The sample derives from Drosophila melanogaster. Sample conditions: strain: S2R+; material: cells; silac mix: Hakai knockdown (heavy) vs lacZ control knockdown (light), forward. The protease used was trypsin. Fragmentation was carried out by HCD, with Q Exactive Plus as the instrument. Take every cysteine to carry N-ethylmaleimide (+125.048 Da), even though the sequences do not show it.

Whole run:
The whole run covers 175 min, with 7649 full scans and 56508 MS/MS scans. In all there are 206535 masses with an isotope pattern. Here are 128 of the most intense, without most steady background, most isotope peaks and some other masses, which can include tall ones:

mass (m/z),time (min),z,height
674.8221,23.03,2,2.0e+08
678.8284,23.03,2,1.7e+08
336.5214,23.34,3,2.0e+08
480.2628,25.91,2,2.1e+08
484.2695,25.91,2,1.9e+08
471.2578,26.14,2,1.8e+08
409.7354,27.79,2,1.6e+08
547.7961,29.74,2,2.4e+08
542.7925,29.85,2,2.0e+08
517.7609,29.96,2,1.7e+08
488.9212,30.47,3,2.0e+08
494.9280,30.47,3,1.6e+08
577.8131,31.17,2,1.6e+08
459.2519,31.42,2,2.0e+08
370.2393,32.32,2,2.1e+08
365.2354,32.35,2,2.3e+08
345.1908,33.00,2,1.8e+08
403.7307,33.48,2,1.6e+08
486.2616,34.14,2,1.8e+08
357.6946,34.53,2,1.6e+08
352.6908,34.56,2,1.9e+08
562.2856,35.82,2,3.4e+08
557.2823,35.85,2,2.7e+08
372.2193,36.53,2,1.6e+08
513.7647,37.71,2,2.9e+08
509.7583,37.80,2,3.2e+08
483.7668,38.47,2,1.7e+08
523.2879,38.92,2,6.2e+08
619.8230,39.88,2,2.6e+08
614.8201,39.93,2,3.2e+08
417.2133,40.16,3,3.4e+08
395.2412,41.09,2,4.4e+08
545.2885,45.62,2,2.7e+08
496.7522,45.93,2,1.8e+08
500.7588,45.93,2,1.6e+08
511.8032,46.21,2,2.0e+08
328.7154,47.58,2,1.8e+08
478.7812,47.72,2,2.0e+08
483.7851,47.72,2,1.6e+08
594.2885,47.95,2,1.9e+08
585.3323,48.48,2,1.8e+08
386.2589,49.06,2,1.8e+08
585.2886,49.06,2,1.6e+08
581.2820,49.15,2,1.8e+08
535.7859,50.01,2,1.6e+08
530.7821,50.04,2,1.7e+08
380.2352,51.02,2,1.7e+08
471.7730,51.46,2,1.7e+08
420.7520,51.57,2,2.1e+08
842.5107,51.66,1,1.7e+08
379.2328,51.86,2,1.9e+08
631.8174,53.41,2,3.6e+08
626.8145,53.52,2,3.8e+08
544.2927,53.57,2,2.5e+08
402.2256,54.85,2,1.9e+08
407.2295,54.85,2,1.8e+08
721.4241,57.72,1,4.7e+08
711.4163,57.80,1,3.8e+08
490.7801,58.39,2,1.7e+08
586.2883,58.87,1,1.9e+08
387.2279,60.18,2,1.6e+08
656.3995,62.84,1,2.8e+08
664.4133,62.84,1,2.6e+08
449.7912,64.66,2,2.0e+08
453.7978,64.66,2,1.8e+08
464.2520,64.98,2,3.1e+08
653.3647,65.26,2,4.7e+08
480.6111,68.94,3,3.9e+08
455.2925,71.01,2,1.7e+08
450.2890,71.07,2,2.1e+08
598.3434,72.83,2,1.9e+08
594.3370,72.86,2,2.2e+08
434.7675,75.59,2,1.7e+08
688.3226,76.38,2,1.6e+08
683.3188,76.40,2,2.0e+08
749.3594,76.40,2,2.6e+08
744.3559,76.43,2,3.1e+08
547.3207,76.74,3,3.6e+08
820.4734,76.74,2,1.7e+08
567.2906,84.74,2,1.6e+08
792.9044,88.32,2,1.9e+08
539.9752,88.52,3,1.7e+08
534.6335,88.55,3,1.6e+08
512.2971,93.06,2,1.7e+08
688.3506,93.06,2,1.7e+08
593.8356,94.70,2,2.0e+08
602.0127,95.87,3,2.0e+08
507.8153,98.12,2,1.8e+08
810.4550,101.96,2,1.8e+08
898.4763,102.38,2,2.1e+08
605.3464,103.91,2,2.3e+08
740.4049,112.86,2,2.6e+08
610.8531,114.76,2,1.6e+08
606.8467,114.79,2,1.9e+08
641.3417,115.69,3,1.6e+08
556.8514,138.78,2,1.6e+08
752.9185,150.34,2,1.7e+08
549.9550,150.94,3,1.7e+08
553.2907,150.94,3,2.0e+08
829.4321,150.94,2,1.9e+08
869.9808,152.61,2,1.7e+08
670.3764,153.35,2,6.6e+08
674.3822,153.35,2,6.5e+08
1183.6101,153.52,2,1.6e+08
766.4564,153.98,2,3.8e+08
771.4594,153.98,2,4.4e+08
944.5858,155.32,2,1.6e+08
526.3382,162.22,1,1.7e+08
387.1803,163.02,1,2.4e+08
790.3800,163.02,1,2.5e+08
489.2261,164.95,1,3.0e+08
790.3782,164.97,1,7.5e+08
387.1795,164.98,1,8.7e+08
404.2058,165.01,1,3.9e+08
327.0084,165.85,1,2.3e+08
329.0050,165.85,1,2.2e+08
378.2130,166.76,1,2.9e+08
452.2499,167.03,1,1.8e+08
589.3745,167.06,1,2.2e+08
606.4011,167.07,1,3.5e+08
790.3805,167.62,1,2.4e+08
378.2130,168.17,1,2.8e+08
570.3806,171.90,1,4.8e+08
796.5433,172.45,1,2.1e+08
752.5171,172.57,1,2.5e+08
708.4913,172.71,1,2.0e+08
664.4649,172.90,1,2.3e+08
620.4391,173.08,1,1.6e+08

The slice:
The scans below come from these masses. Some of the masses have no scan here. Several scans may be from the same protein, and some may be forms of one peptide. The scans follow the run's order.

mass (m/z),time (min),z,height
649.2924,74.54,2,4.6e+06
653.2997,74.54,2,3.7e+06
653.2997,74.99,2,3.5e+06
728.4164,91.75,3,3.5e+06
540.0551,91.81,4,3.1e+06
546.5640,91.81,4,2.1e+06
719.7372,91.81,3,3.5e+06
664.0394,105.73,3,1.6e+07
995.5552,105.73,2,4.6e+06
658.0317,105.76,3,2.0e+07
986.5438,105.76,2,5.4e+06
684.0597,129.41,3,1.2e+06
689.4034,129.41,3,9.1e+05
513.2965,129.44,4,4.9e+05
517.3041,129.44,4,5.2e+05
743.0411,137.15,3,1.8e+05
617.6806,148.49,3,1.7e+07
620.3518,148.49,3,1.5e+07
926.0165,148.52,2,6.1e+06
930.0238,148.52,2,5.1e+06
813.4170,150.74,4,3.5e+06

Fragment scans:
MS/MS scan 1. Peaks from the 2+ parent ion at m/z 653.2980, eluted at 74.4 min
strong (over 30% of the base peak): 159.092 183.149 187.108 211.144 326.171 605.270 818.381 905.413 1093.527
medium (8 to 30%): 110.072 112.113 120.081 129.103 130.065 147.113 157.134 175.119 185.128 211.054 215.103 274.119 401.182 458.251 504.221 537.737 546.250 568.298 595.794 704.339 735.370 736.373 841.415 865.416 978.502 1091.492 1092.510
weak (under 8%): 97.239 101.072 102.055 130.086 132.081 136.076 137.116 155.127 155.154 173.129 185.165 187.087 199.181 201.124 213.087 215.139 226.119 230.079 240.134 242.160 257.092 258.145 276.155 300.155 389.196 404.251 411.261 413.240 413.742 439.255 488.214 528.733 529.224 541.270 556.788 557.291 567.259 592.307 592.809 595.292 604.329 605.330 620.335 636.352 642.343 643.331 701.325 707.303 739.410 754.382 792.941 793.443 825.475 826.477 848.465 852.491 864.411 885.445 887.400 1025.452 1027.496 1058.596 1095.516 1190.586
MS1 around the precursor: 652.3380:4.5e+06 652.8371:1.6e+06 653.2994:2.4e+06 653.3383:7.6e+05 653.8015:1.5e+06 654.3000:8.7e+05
Peak labels: 155.127 y1 | 242.160 y2 | 389.196 y3 | 504.221 y4 | 605.270 y5 | 704.339 y6 | 818.381 y7 | 905.413 y8 | 1091.492 y9 | 546.250 y9 2+ | 215.103 b2 | 401.182 b3 | 488.214 b4 | 701.325 b6 | 137.116 y1-H2O | 541.270 y5-CH4SO | 754.382 y7-CH4SO | 841.415 y8-CH4SO | 887.400 y8-H2O | 1027.496 y9-CH4SO | 537.737 y9-NH3 2+ | 187.108 a2 | 159.092 imm W
Candidates: {"DVWSNVTDM[Oxidation]SK[Label:13C(6)15N(2)]": 0.99}

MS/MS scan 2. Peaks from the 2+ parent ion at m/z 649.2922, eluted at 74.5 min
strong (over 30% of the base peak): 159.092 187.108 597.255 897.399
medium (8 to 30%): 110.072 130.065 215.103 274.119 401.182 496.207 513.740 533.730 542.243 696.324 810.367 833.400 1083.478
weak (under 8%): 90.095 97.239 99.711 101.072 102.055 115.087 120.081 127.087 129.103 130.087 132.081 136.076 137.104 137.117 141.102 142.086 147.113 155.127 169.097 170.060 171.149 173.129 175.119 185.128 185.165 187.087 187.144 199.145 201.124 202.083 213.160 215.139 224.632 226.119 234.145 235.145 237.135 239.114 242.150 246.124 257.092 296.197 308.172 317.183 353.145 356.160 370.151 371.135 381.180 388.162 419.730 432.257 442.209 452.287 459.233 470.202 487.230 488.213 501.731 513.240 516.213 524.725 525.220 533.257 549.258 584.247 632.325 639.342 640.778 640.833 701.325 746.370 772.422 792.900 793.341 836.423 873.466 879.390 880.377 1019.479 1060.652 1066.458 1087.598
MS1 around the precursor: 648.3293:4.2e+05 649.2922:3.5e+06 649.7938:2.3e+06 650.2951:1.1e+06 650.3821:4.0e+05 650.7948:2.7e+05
Against scan 1, the neutral mass is about 8.01 Da lighter. Shared peaks include scan 1's b2, b3, b4 and b6. Shifted by that mass: scan 1's y1 to 147.113, y2 to 234.145, y3 to 381.180, y4 to 496.207, y5 to 597.255.
Peak labels: 147.113 y1 | 234.145 y2 | 381.180 y3 | 496.207 y4 | 597.255 y5 | 696.324 y6 | 810.367 y7 | 897.399 y8 | 1083.478 y9 | 542.243 y9 2+ | 215.103 b2 | 401.182 b3 | 488.213 b4 | 701.325 b6 | 129.103 y1-H2O | 130.087 y1-NH3 | 317.183 y3-CH4SO | 533.257 y5-CH4SO | 632.325 y6-CH4SO | 746.370 y7-CH4SO | 793.341 y7-NH3 | 833.400 y8-CH4SO | 879.390 y8-H2O | 880.377 y8-NH3 | 1019.479 y9-CH4SO | 1066.458 y9-NH3 | 533.730 y9-NH3 2+ | 470.202 b4-H2O | 584.247 b5-H2O | 187.108 a2 | 640.778 prec-NH3 2+ | 173.129 internal VT-CO | 201.124 internal VT | 202.083 internal SN | 246.124 internal WS-CO | 274.119 internal WS | 370.151 internal WSN-H2O | 388.162 internal WSN | 487.230 internal VWSN | 159.092 imm W
Candidates: {"DVWSNVTDM[Oxidation]SK": 0.99}

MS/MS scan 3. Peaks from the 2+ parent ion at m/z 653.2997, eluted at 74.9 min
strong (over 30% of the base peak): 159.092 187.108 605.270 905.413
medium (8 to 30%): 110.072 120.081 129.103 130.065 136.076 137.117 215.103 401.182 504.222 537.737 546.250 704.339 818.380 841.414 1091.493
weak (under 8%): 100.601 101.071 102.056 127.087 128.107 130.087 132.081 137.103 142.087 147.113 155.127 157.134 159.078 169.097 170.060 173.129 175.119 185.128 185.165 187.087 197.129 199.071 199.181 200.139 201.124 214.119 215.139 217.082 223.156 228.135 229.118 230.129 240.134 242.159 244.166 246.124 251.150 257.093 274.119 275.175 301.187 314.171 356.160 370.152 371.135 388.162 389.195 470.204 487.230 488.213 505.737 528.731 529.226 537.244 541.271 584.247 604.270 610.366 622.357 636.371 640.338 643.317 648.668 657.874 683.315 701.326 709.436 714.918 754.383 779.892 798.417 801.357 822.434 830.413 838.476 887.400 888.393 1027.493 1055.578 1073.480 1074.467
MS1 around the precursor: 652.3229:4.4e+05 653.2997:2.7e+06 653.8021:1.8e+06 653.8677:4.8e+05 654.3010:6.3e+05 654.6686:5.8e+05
Same precursor as scan 1. Shared peaks include scan 1's y3, y4, y5, y6, y7, y8, y9 and y9 2+.
Peak labels: 155.127 y1 | 242.159 y2 | 389.195 y3 | 504.222 y4 | 605.270 y5 | 704.339 y6 | 818.380 y7 | 905.413 y8 | 1091.493 y9 | 546.250 y9 2+ | 215.103 b2 | 401.182 b3 | 488.213 b4 | 701.326 b6 | 137.117 y1-H2O | 541.271 y5-CH4SO | 640.338 y6-CH4SO | 754.383 y7-CH4SO | 801.357 y7-NH3 | 841.414 y8-CH4SO | 887.400 y8-H2O | 888.393 y8-NH3 | 1027.493 y9-CH4SO | 1073.480 y9-H2O | 1074.467 y9-NH3 | 537.244 y9-H2O 2+ | 537.737 y9-NH3 2+ | 470.204 b4-H2O | 584.247 b5-H2O | 683.315 b6-H2O | 187.108 a2 | 173.129 internal VT-CO | 199.071 internal TD-H2O | 201.124 internal VT | 214.119 internal NV | 217.082 internal TD | 246.124 internal WS-CO | 274.119 internal WS | 370.152 internal WSN-H2O | 388.162 internal WSN | 487.230 internal VWSN | 159.092 imm W
Candidates: {"DVWSNVTDM[Oxidation]SK[Label:13C(6)15N(2)]": 0.99}

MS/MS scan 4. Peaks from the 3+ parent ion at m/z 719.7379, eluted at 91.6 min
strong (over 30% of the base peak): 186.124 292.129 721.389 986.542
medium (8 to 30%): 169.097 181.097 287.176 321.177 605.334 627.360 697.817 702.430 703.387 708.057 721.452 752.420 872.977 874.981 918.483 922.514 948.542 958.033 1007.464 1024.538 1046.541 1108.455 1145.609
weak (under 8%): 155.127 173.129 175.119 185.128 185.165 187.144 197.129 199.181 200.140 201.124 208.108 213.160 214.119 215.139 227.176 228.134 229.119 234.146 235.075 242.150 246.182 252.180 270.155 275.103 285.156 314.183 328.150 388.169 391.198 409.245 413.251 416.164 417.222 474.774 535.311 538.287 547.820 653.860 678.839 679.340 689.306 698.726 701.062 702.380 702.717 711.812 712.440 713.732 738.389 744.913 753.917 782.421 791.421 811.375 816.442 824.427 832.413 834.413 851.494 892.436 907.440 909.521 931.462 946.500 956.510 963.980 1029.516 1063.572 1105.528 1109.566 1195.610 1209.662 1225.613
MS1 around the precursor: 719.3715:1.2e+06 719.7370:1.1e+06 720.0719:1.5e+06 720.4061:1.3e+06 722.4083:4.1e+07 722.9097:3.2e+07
Peak labels: 246.182 y2 | 409.245 y3 | 538.287 y4 | 752.420 y6 | 851.494 y7 | 948.542 y8 | 474.774 y8 2+ | 1063.572 y9 | 738.389 y13 2+ | 816.442 y14 2+ | 872.977 y15 2+ | 922.514 y16 2+ | 958.033 y17 2+ | 986.542 y18 2+ | 186.124 b2 | 314.183 b4 | 413.251 b5 | 547.820 b11 2+ | 1209.662 b12 | 605.334 b12 2+ | 653.860 b13 2+ | 753.917 b15 2+ | 874.981 b17 2+ | 956.510 b18 2+ | 1046.541 y9-NH3 | 169.097 b2-NH3 | 744.913 b15-H2O 2+ | 713.732 prec-H2O 3+ | 173.129 internal SL-CO | 185.165 internal VL-CO | 187.144 internal TI-CO | 197.129 internal PV | 201.124 internal SL | 213.160 internal VL | 215.139 internal TI | 228.134 internal GAV | 229.119 internal LD
Candidates: {"GKGAVLRPSLDDPVTIEYVK": 0.99}

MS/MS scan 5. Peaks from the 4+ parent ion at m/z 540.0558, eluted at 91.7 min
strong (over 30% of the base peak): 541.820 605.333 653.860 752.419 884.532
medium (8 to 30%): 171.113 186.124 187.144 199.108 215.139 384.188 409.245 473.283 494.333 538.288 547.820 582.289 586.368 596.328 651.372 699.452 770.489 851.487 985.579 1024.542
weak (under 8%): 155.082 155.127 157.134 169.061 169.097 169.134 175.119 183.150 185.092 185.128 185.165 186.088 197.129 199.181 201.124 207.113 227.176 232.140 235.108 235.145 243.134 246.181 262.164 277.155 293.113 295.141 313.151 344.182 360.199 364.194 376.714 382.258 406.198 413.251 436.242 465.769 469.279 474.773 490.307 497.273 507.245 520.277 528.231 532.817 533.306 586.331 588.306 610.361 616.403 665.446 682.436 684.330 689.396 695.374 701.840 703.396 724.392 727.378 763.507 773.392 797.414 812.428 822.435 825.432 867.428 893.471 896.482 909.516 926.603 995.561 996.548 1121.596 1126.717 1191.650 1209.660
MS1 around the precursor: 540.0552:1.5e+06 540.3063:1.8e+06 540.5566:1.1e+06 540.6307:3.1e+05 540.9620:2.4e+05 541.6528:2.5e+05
The same neutral mass as scan 4, at another charge and at about the same time. Recurring here: scan 4's b12 2+, b13 2+, y2, y3, y4, y6, y7 and y8 2+.
Peak labels: 246.181 y2 | 409.245 y3 | 538.288 y4 | 651.372 y5 | 752.419 y6 | 376.714 y6 2+ | 851.487 y7 | 474.773 y8 2+ | 186.124 b2 | 413.251 b5 | 682.436 b7 | 490.307 b10 2+ | 547.820 b11 2+ | 1209.660 b12 | 605.333 b12 2+ | 653.860 b13 2+ | 436.242 b13 3+ | 703.396 b14 2+ | 520.277 y4-H2O | 465.769 y8-H2O 2+ | 169.097 b2-NH3 | 1191.650 b12-H2O | 596.328 b12-H2O 2+ | 169.134 internal PV-CO | 171.113 internal AV | 185.092 internal PS | 187.144 internal TI-CO | 197.129 internal PV | 201.124 internal SL | 215.139 internal TI | 243.134 internal IE | 293.113 internal EY | 344.182 internal TIE | 406.198 internal IEY | 507.245 internal TIEY | 528.231 internal PSLDD
Candidates: {"GKGAVLRPSLDDPVTIEYVK": 0.99}

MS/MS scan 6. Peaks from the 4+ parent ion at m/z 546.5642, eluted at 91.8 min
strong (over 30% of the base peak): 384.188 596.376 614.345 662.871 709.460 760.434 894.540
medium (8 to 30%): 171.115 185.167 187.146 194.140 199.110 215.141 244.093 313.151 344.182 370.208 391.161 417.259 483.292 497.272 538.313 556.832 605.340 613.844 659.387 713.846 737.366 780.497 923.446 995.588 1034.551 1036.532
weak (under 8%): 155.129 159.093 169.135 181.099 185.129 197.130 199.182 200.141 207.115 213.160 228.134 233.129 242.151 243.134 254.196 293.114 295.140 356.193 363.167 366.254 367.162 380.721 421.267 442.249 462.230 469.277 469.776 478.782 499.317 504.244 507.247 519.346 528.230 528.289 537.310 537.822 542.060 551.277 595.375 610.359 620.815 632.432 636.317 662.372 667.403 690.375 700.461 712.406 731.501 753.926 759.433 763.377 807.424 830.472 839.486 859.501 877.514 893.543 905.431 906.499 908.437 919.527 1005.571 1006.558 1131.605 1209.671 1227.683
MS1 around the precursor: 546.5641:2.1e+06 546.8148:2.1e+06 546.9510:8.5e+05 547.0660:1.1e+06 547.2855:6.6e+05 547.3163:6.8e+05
Peak labels: 155.129 y1 | 254.196 y2 | 417.259 y3 | 659.387 y5 | 760.434 y6 | 380.721 y6 2+ | 859.501 y7 | 478.782 y8 2+ | 194.140 b2 | 421.267 b5 | 700.461 b7 | 499.317 b10 2+ | 556.832 b11 2+ | 1227.683 b12 | 614.345 b12 2+ | 662.871 b13 2+ | 442.249 b13 3+ | 712.406 b14 2+ | 528.289 y4-H2O | 469.776 y8-H2O 2+ | 1209.671 b12-H2O | 605.340 b12-H2O 2+ | 753.926 b15-H2O 2+ | 542.060 prec-H2O 4+ | 228.134 internal GAV | 344.182 internal TIE | 507.247 internal TIEY | 528.230 internal PSLDD
Candidates: {"GK[Label:13C(6)15N(2)]GAVLR[Label:13C(6)15N(4)]PSLDDPVTIEYVK[Label:13C(6)15N(2)]": 0.99}

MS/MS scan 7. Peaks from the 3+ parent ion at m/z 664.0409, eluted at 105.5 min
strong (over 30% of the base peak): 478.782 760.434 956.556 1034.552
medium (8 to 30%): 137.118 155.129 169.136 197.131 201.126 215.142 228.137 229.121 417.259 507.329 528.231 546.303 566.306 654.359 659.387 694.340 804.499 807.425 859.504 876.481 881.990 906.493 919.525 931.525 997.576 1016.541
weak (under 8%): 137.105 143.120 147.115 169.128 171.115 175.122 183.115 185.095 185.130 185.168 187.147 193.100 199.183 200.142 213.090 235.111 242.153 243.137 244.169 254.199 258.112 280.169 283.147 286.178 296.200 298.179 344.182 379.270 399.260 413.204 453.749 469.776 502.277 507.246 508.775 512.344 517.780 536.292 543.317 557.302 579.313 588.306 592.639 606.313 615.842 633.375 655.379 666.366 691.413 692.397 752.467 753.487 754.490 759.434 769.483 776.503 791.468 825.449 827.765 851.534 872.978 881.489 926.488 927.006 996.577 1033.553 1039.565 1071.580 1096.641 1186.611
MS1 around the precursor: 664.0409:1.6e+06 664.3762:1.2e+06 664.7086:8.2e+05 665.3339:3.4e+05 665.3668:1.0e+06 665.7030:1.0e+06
Compared with scan 6, the neutral mass is about 193.13 Da lighter. Recurring here: scan 6's y1, y2, y3, y5, y6, y7 and y8 2+. Shifted by that mass, divided by the ion's charge: scan 6's b5 to 228.137 (b3 here), b7 to 507.329 (b5 here), b12 to 1034.552 (b10 here), b12 2+ to 517.780 (b10 2+ here), b13 2+ to 566.306 (b11 2+ here).
Peak labels: 155.129 y1 | 254.199 y2 | 417.259 y3 | 546.303 y4 | 659.387 y5 | 760.434 y6 | 859.504 y7 | 956.556 y8 | 478.782 y8 2+ | 1071.580 y9 | 536.292 y9 2+ | 1186.611 y10 | 825.449 y14 2+ | 881.990 y15 2+ | 931.525 y16 2+ | 228.137 b3 | 507.329 b5 | 691.413 b7 | 804.499 b8 | 919.525 b9 | 1034.552 b10 | 517.780 b10 2+ | 566.306 b11 2+ | 615.842 b12 2+ | 666.366 b13 2+ | 137.118 y1-H2O | 469.776 y8-H2O 2+ | 872.978 y15-H2O 2+ | 1016.541 b10-H2O | 508.775 b10-H2O 2+ | 557.302 b11-H2O 2+ | 200.142 a3 | 776.503 a8 | 298.179 internal PSL | 344.182 internal TIE | 379.270 internal VLR[Label:13C(6)15N(4)] | 413.204 internal PSLD | 507.246 internal TIEY | 528.231 internal PSLDD
Candidates: {"GAVLR[Label:13C(6)15N(4)]PSLDDPVTIEYVK[Label:13C(6)15N(2)]": 0.99}

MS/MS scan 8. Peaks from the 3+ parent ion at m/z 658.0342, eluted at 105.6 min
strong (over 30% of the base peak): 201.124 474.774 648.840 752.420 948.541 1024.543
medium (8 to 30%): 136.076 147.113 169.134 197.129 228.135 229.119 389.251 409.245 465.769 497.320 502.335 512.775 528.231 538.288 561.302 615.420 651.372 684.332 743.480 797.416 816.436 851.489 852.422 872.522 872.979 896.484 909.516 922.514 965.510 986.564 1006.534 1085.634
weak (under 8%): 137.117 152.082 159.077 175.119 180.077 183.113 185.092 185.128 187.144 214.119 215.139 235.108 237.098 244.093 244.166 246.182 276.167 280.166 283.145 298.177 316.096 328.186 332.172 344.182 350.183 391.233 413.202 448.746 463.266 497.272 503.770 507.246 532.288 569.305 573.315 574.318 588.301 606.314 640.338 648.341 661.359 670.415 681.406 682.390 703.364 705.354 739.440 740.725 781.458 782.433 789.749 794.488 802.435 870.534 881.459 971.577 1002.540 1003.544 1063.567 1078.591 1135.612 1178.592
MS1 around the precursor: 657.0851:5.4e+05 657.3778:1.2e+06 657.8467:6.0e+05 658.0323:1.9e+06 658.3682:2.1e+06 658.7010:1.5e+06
Compared with scan 4, the neutral mass is about 185.11 Da lighter. Recurring here: that scan's y6, y7, y8, y8 2+, y9, y14 2+, y15 2+ and y16 2+. Shifted by that mass, divided by the ion's charge: scan 4's b5 to 228.135 (b3 here), b12 to 1024.543 (b10 here), b12 2+ to 512.775 (b10 2+ here), b13 2+ to 561.302 (b11 2+ here), b15 2+ to 661.359 (b13 2+ here).
Peak labels: 147.113 y1 | 246.182 y2 | 409.245 y3 | 538.288 y4 | 651.372 y5 | 752.420 y6 | 851.489 y7 | 948.541 y8 | 474.774 y8 2+ | 1063.567 y9 | 532.288 y9 2+ | 1178.592 y10 | 816.436 y14 2+ | 872.979 y15 2+ | 922.514 y16 2+ | 228.135 b3 | 497.320 b5 | 681.406 b7 | 794.488 b8 | 909.516 b9 | 1024.543 b10 | 512.775 b10 2+ | 561.302 b11 2+ | 661.359 b13 2+ | 391.233 y3-H2O | 465.769 y8-H2O 2+ | 1006.534 b10-H2O | 503.770 b10-H2O 2+ | 169.134 internal PV-CO | 183.113 internal SL-H2O | 185.092 internal PS | 187.144 internal TI-CO | 197.129 internal PV | 201.124 internal SL | 215.139 internal TI | 229.119 internal LD | 280.166 internal PSL-H2O | 298.177 internal PSL | 344.182 internal TIE | 413.202 internal PSLD | 507.246 internal TIEY | 528.231 internal PSLDD | 703.364 internal PVTIEY | 136.076 imm Y
Candidates: {"GAVLRPSLDDPVTIEYVK": 0.99}

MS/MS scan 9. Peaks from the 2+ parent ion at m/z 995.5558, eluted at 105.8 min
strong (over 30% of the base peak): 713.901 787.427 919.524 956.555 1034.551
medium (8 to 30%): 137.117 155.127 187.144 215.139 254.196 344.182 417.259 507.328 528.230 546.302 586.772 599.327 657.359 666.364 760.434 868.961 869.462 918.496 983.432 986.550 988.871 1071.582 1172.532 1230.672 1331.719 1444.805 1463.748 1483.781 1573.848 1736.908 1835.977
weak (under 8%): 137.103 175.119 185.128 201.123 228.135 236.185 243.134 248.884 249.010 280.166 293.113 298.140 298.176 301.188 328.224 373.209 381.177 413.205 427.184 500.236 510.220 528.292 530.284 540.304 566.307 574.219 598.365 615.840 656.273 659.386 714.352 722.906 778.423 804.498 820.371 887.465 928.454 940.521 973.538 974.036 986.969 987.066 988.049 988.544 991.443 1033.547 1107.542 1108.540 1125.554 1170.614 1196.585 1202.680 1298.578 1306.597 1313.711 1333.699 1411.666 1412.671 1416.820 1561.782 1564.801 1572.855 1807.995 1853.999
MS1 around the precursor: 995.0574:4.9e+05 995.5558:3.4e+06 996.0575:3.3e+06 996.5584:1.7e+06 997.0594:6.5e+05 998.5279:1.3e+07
The same neutral mass as scan 7, at another charge and at about the same time. Shared peaks include scan 7's y1, y2, y3, y4, y5, y6, y8 and y9.
Peak labels: 155.127 y1 | 254.196 y2 | 417.259 y3 | 546.302 y4 | 659.386 y5 | 760.434 y6 | 956.555 y8 | 1071.582 y9 | 1483.781 y13 | 228.135 b3 | 507.328 b5 | 804.498 b8 | 919.524 b9 | 1034.551 b10 | 566.307 b11 2+ | 1230.672 b12 | 615.840 b12 2+ | 1331.719 b13 | 666.364 b13 2+ | 1444.805 b14 | 722.906 b14 2+ | 1573.848 b15 | 787.427 b15 2+ | 1736.908 b16 | 868.961 b16 2+ | 1835.977 b17 | 918.496 b17 2+ | 137.117 y1-H2O | 236.185 y2-H2O | 528.292 y4-H2O | 1313.711 b13-H2O | 657.359 b13-H2O 2+ | 713.901 b14-H2O 2+ | 778.423 b15-H2O 2+ | 1202.680 a12 | 1807.995 a17 | 986.550 prec-H2O 2+ | 187.144 internal TI-CO | 201.123 internal SL | 215.139 internal TI | 243.134 internal IE | 280.166 internal PSL-H2O | 293.113 internal EY | 298.176 internal PSL | 344.182 internal TIE | 413.205 internal PSLD | 427.184 internal DDPV | 528.230 internal PSLDD | 540.304 internal PVTIE | 869.462 b16 2+ M+1
Candidates: {"GAVLR[Label:13C(6)15N(4)]PSLDDPVTIEYVK[Label:13C(6)15N(2)]": 0.99}

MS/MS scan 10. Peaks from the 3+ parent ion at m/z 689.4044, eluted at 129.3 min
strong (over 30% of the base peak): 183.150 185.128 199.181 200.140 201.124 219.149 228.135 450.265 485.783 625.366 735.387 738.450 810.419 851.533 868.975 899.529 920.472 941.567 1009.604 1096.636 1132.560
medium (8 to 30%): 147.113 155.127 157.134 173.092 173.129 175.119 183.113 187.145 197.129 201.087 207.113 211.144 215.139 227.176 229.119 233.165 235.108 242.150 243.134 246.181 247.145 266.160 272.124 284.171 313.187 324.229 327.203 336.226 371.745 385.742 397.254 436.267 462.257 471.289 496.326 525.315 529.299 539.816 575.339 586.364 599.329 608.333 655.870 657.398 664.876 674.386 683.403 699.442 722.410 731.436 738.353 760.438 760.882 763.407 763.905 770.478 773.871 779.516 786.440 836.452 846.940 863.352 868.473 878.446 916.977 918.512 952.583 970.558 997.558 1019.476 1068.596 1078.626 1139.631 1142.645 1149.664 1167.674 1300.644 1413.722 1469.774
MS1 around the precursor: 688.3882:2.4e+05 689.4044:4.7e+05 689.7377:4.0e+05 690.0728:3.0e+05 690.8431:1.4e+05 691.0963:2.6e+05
Peak labels: 155.127 y1 | 284.171 y2 | 397.254 y3 | 496.326 y4 | 625.366 y5 | 313.187 y5 2+ | 738.450 y6 | 851.533 y7 | 952.583 y8 | 1009.604 y9 | 1096.636 y10 | 1167.674 y11 | 699.442 b7 | 770.478 b8 | 385.742 b8 2+ | 899.529 b9 | 450.265 b9 2+ | 970.558 b10 | 485.783 b10 2+ | 529.299 b11 2+ | 608.333 b13 2+ | 664.876 b14 2+ | 266.160 y2-H2O | 1078.626 y10-H2O | 539.816 y10-H2O 2+ | 1149.664 y11-H2O | 575.339 y11-H2O 2+ | 327.203 b3-H2O | 599.329 b13-H2O 2+ | 655.870 b14-H2O 2+ | 683.403 prec-H2O 3+ | 242.150 internal LGA | 272.124 internal AEA
Candidates: {"AK[Label:13C(6)15N(2)]HLGAIAEASGTLLEVLEK[Label:13C(6)15N(2)]": 0.99}

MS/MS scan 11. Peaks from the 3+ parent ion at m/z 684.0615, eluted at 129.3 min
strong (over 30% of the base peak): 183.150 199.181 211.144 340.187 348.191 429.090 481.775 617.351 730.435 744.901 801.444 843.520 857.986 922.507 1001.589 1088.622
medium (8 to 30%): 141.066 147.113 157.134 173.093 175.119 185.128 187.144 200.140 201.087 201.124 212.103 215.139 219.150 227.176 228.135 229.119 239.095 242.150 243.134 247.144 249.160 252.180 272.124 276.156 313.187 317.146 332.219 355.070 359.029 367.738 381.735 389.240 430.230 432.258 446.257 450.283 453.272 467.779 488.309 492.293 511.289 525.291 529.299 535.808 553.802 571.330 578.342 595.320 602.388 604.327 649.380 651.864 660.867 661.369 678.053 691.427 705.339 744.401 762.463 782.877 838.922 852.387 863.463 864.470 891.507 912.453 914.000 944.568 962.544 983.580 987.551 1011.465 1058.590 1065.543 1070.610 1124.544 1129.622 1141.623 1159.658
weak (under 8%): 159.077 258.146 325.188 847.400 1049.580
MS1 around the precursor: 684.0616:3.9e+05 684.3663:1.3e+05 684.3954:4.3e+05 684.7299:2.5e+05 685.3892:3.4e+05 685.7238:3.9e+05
Peak labels: 147.113 y1 | 276.156 y2 | 389.240 y3 | 488.309 y4 | 617.351 y5 | 730.435 y6 | 843.520 y7 | 944.568 y8 | 1001.589 y9 | 1088.622 y10 | 1159.658 y11 | 200.140 b2 | 450.283 b4 | 578.342 b6 | 691.427 b7 | 762.463 b8 | 381.735 b8 2+ | 891.507 b9 | 446.257 b9 2+ | 962.544 b10 | 481.775 b10 2+ | 1049.580 b11 | 525.291 b11 2+ | 553.802 b12 2+ | 604.327 b13 2+ | 660.867 b14 2+ | 258.146 y2-H2O | 983.580 y9-H2O | 492.293 y9-H2O 2+ | 1070.610 y10-H2O | 535.808 y10-H2O 2+ | 571.330 y11-H2O 2+ | 595.320 b13-H2O 2+ | 651.864 b14-H2O 2+ | 678.053 prec-H2O 3+ | 242.150 internal LGA | 272.124 internal AEA | 313.187 internal GAIA | 317.146 internal ASGT | 661.369 b14 2+ M+1
Candidates: {"AKHLGAIAEASGTLLEVLEK": 0.99}

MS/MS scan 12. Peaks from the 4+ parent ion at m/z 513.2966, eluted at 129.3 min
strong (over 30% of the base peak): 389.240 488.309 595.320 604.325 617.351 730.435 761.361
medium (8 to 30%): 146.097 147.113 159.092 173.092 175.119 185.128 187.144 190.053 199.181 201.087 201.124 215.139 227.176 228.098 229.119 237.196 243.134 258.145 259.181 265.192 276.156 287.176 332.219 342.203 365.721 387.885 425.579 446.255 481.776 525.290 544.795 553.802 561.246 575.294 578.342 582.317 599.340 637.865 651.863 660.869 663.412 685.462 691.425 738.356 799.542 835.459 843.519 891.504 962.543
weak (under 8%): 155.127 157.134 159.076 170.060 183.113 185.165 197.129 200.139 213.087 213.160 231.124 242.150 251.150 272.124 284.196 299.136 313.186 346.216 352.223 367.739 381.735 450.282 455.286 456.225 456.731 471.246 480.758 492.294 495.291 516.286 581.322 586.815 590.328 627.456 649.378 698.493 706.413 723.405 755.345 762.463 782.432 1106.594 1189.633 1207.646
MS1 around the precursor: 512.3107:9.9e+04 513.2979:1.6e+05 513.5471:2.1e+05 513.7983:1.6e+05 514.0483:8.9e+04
Same neutral mass as scan 11, at another charge and at about the same time. The peaks in common include that scan's b14 2+, y1, y2, y3, y4, y5, y6 and y7.
Peak labels: 147.113 y1 | 276.156 y2 | 389.240 y3 | 488.309 y4 | 617.351 y5 | 730.435 y6 | 365.721 y6 2+ | 843.519 y7 | 200.139 b2 | 450.282 b4 | 578.342 b6 | 691.425 b7 | 346.216 b7 2+ | 762.463 b8 | 381.735 b8 2+ | 891.504 b9 | 446.255 b9 2+ | 962.543 b10 | 481.776 b10 2+ | 525.290 b11 2+ | 1106.594 b12 | 553.802 b12 2+ | 1207.646 b13 | 604.325 b13 2+ | 660.869 b14 2+ | 258.145 y2-H2O | 599.340 y5-H2O | 492.294 y9-H2O 2+ | 183.113 b2-NH3 | 516.286 b11-H2O 2+ | 544.795 b12-H2O 2+ | 1189.633 b13-H2O | 595.320 b13-H2O 2+ | 651.863 b14-H2O 2+ | 157.134 internal AI-CO | 159.076 internal AS | 173.092 internal AE-CO | 185.128 internal AI | 185.165 internal VL-CO | 187.144 internal TL-CO | 197.129 internal TL-H2O | 199.181 internal LL-CO | 201.087 internal AE | 201.124 internal EV-CO | 213.160 internal VL | 215.139 internal TL | 227.176 internal LL | 229.119 internal EV | 242.150 internal LGA | 243.134 internal LE | 251.150 internal HL | 272.124 internal AEA | 313.186 internal GAIA | 342.203 internal LEV | 455.286 internal LLEV | 471.246 internal EVLE
Candidates: {"AKHLGAIAEASGTLLEVLEK": 0.99}

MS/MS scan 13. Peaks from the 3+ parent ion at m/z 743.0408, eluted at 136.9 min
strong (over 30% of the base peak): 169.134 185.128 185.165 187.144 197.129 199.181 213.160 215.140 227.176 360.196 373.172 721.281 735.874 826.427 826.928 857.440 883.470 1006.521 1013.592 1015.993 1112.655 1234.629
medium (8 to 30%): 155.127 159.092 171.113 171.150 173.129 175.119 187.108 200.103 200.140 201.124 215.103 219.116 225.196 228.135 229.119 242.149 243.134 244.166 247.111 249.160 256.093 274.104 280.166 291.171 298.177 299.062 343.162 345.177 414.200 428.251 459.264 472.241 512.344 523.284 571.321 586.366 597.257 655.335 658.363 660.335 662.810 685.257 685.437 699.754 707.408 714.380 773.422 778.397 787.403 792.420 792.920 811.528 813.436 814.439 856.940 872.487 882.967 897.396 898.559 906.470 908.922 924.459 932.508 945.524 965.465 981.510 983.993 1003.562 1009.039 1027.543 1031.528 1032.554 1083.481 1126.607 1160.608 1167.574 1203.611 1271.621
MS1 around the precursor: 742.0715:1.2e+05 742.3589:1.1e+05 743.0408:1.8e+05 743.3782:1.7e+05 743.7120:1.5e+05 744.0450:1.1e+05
Relative to scan 2, the neutral mass is about 929.53 Da heavier. Recurring here: scan 2's y5, y8 and y9.
Peak labels: 597.257 y5 | 897.396 y8 | 1083.481 y9 | 908.922 y15 2+ | 965.465 y16 2+ | 1015.993 y17 2+ | 197.129 b2 | 298.177 b3 | 523.284 b9 2+ | 983.993 y17-CH4SO 2+ | 280.166 b3-H2O | 1027.543 b9-H2O | 1126.607 b10-H2O | 857.440 b15-H2O 2+ | 169.134 a2 | 159.092 imm W
Candidates: {"PVTIEYVKDVWSNVTDM[Oxidation]SK": 0.55}

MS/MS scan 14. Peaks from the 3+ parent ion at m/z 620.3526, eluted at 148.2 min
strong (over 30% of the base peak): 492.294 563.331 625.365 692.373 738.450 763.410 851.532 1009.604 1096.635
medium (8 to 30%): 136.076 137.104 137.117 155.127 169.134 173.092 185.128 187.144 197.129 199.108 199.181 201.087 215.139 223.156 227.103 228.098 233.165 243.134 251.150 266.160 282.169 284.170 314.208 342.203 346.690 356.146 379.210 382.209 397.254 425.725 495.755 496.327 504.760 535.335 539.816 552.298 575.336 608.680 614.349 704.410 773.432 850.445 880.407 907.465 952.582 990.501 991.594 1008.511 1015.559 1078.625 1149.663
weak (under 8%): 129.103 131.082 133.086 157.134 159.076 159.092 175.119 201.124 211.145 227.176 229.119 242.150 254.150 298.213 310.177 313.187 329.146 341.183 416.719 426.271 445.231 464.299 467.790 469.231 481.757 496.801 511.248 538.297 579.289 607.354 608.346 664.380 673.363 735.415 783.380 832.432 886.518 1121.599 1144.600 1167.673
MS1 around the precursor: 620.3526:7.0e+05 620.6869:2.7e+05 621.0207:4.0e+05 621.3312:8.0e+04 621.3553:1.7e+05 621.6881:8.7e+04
Against scan 10, this peptide measures about 207.16 Da lighter. Shared peaks include that scan's y5, y5 2+, y6, y7, y8, y9, y10 and y11. Moved by the same mass, divided by the ion's charge: that scan's b7 to 492.294 (b5 here), b8 to 563.331 (b6 here), b8 2+ to 282.169 (b6 2+ here), b9 to 692.373 (b7 here), b9 2+ to 346.690 (b7 2+ here).
Peak labels: 155.127 y1 | 284.170 y2 | 397.254 y3 | 496.327 y4 | 625.365 y5 | 313.187 y5 2+ | 738.450 y6 | 851.532 y7 | 426.271 y7 2+ | 952.582 y8 | 1009.604 y9 | 1096.635 y10 | 1167.673 y11 | 251.150 b2 | 379.210 b4 | 492.294 b5 | 563.331 b6 | 282.169 b6 2+ | 692.373 b7 | 346.690 b7 2+ | 763.410 b8 | 382.209 b8 2+ | 850.445 b9 | 425.725 b9 2+ | 907.465 b10 | 1008.511 b11 | 504.760 b11 2+ | 1121.599 b12 | 137.117 y1-H2O | 266.160 y2-H2O | 607.354 y5-H2O | 467.790 y8-H2O 2+ | 991.594 y9-H2O | 1078.625 y10-H2O | 539.816 y10-H2O 2+ | 1149.663 y11-H2O | 575.336 y11-H2O 2+ | 832.432 b9-H2O | 416.719 b9-H2O 2+ | 445.231 b10-H2O 2+ | 990.501 b11-H2O | 495.755 b11-H2O 2+ | 552.298 b12-H2O 2+ | 673.363 b14-H2O 2+ | 223.156 a2 | 464.299 a5 | 535.335 a6 | 664.380 a7 | 735.415 a8 | 614.349 prec-H2O 3+ | 131.082 internal AS-CO | 157.134 internal AI-CO | 159.076 internal AS | 173.092 internal AE-CO | 185.128 internal AI | 187.144 internal TL-CO | 197.129 internal TL-H2O | 199.181 internal LL-CO | 201.087 internal AE | 201.124 internal EV-CO | 215.139 internal TL | 227.176 internal LL | 229.119 internal EV | 242.150 internal LGA | 243.134 internal LE | 342.203 internal LEV
Candidates: {"HLGAIAEASGTLLEVLEK[Label:13C(6)15N(2)]": 0.99}

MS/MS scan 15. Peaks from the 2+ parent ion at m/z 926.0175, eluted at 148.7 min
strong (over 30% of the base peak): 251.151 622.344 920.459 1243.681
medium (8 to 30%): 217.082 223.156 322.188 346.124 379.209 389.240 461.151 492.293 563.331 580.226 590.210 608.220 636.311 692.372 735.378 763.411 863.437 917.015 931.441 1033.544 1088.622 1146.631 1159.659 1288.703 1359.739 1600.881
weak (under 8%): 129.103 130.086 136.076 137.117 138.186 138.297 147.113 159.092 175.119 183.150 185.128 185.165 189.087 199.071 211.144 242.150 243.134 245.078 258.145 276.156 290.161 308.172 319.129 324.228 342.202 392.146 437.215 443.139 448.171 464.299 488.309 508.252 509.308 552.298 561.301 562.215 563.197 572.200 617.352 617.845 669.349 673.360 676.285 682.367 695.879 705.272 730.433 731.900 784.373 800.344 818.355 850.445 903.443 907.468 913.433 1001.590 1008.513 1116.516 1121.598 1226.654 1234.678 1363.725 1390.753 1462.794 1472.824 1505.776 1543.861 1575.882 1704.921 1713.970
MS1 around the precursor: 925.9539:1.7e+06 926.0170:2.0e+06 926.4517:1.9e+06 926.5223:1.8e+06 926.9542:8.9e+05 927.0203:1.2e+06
Against scan 14, this peptide measures about 8.02 Da lighter. Recurring here: that scan's b5, b6, b7, b8, b9, b10, b11 and b12. Shifted by that mass: scan 14's y1 to 147.113, y2 to 276.156, y3 to 389.240, y4 to 488.309, y5 to 617.352.
Peak labels: 147.113 y1 | 276.156 y2 | 389.240 y3 | 488.309 y4 | 617.352 y5 | 730.433 y6 | 1001.590 y9 | 1088.622 y10 | 1159.659 y11 | 1288.703 y12 | 1359.739 y13 | 1472.824 y14 | 1543.861 y15 | 1600.881 y16 | 1713.970 y17 | 251.151 b2 | 308.172 b3 | 379.209 b4 | 492.293 b5 | 563.331 b6 | 692.372 b7 | 763.411 b8 | 850.445 b9 | 907.468 b10 | 1008.513 b11 | 1121.598 b12 | 561.301 b12 2+ | 1234.678 b13 | 617.845 b13 2+ | 1363.725 b14 | 682.367 b14 2+ | 1462.794 b15 | 731.900 b15 2+ | 1575.882 b16 | 1704.921 b17 | 129.103 y1-H2O | 130.086 y1-NH3 | 258.145 y2-H2O | 290.161 b3-H2O | 552.298 b12-H2O 2+ | 673.360 b14-H2O 2+ | 223.156 a2 | 464.299 a5 | 917.015 prec-H2O 2+ | 242.150 internal LGA | 342.202 internal LEV
Candidates: {"HLGAIAEASGTLLEVLEK": 0.99}

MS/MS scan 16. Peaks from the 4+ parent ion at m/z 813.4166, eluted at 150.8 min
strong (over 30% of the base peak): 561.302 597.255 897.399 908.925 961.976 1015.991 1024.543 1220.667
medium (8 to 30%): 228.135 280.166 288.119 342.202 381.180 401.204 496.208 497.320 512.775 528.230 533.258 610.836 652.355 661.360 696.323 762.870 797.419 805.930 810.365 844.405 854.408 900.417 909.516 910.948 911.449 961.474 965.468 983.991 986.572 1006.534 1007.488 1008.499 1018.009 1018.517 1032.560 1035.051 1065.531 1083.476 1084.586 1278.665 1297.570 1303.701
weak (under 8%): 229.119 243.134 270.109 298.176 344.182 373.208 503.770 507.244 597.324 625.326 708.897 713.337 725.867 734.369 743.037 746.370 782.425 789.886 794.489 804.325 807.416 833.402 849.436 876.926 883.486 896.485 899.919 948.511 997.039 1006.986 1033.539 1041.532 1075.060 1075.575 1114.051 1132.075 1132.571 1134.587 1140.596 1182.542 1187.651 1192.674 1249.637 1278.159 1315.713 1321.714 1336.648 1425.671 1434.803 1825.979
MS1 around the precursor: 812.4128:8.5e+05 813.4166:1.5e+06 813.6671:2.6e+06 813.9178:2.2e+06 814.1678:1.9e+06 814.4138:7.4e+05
Against scan 2, this peptide measures about 1953.07 Da heavier. The peaks in common include that scan's y3, y4, y5, y6, y7, y8 and y9.
Peak labels: 381.180 y3 | 496.208 y4 | 597.255 y5 | 696.323 y6 | 810.365 y7 | 897.399 y8 | 1083.476 y9 | 1182.542 y10 | 1297.570 y11 | 1425.671 y12 | 713.337 y12 2+ | 762.870 y13 2+ | 844.405 y14 2+ | 908.925 y15 2+ | 965.468 y16 2+ | 1015.991 y17 2+ | 1065.531 y18 2+ | 1114.051 y19 2+ | 743.037 y19 3+ | 1008.499 y26 3+ | 1041.532 y27 3+ | 228.135 b3 | 497.320 b5 | 794.489 b8 | 909.516 b9 | 1024.543 b10 | 512.775 b10 2+ | 561.302 b11 2+ | 1220.667 b12 | 610.836 b12 2+ | 1321.714 b13 | 661.360 b13 2+ | 1434.803 b14 | 782.425 b15 2+ | 1825.979 b17 | 1035.051 b19 2+ | 1084.586 b20 2+ | 1278.159 b23 2+ | 533.258 y5-CH4SO | 746.370 y7-CH4SO | 833.402 y8-CH4SO | 876.926 y15-CH4SO 2+ | 899.919 y15-H2O 2+ | 900.417 y15-NH3 2+ | 983.991 y17-CH4SO 2+ | 1006.986 y17-H2O 2+ | 1006.534 b10-H2O | 503.770 b10-H2O 2+ | 1303.701 b13-H2O | 652.355 b13-H2O 2+ | 708.897 b14-H2O 2+ | 1075.575 b20-H2O 2+ | 1192.674 a12 | 797.419 prec-CH4SO 4+ | 229.119 internal LD | 243.134 internal IE | 280.166 internal PSL-H2O | 298.176 internal PSL | 344.182 internal TIE | 507.244 internal TIEY | 528.230 internal PSLDD | 1007.488 y17-H2O 2+ M+1 | 1278.665 b23 2+ M+1
Candidates: {"GAVLRPSLDDPVTIEYVKDVWSNVTDM[Oxidation]SK": 0.99}

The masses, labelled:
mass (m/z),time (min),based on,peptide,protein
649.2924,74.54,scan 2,DVWSNVTDM[Oxidation]SK,Mfe2
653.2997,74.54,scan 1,DVWSNVTDM[Oxidation]SK[Label:13C(6)15N(2)],Mfe2
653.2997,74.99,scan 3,DVWSNVTDM[Oxidation]SK[Label:13C(6)15N(2)],Mfe2
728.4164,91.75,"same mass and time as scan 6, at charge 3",GK[Label:13C(6)15N(2)]GAVLR[Label:13C(6)15N(4)]PSLDDPVTIEYVK[Label:13C(6)15N(2)],Mfe2
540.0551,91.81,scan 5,GKGAVLRPSLDDPVTIEYVK,Mfe2
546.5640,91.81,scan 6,GK[Label:13C(6)15N(2)]GAVLR[Label:13C(6)15N(4)]PSLDDPVTIEYVK[Label:13C(6)15N(2)],Mfe2
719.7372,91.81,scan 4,GKGAVLRPSLDDPVTIEYVK,Mfe2
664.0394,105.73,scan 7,GAVLR[Label:13C(6)15N(4)]PSLDDPVTIEYVK[Label:13C(6)15N(2)],Mfe2
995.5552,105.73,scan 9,GAVLR[Label:13C(6)15N(4)]PSLDDPVTIEYVK[Label:13C(6)15N(2)],Mfe2
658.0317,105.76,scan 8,GAVLRPSLDDPVTIEYVK,Mfe2
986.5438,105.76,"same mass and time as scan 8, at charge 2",GAVLRPSLDDPVTIEYVK,Mfe2
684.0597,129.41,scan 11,AKHLGAIAEASGTLLEVLEK,Mfe2
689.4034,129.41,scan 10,AK[Label:13C(6)15N(2)]HLGAIAEASGTLLEVLEK[Label:13C(6)15N(2)],Mfe2
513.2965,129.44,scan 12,AKHLGAIAEASGTLLEVLEK,Mfe2
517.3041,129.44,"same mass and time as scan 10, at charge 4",AK[Label:13C(6)15N(2)]HLGAIAEASGTLLEVLEK[Label:13C(6)15N(2)],Mfe2
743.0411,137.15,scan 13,PVTIEYVKDVWSNVTDM[Oxidation]SK (uncertain),"Mfe2, if the peptide is right"
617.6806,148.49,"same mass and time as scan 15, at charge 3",HLGAIAEASGTLLEVLEK,Mfe2
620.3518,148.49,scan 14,HLGAIAEASGTLLEVLEK[Label:13C(6)15N(2)],Mfe2
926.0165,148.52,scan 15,HLGAIAEASGTLLEVLEK,Mfe2
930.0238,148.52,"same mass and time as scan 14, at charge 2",HLGAIAEASGTLLEVLEK[Label:13C(6)15N(2)],Mfe2
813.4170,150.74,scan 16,GAVLRPSLDDPVTIEYVKDVWSNVTDM[Oxidation]SK,Mfe2

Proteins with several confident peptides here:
- Scans 1, 2, 3, 4, 5, 6, 7, 8, 9, 10, 11, 12, 14, 15 and 16: 6 peptides of Peroxisomal multifunctional enzyme type 2 (Mfe2, Q9VXJ0). These scans cover residues 255-305 of its 598 residues. Scan 13 may belong here too.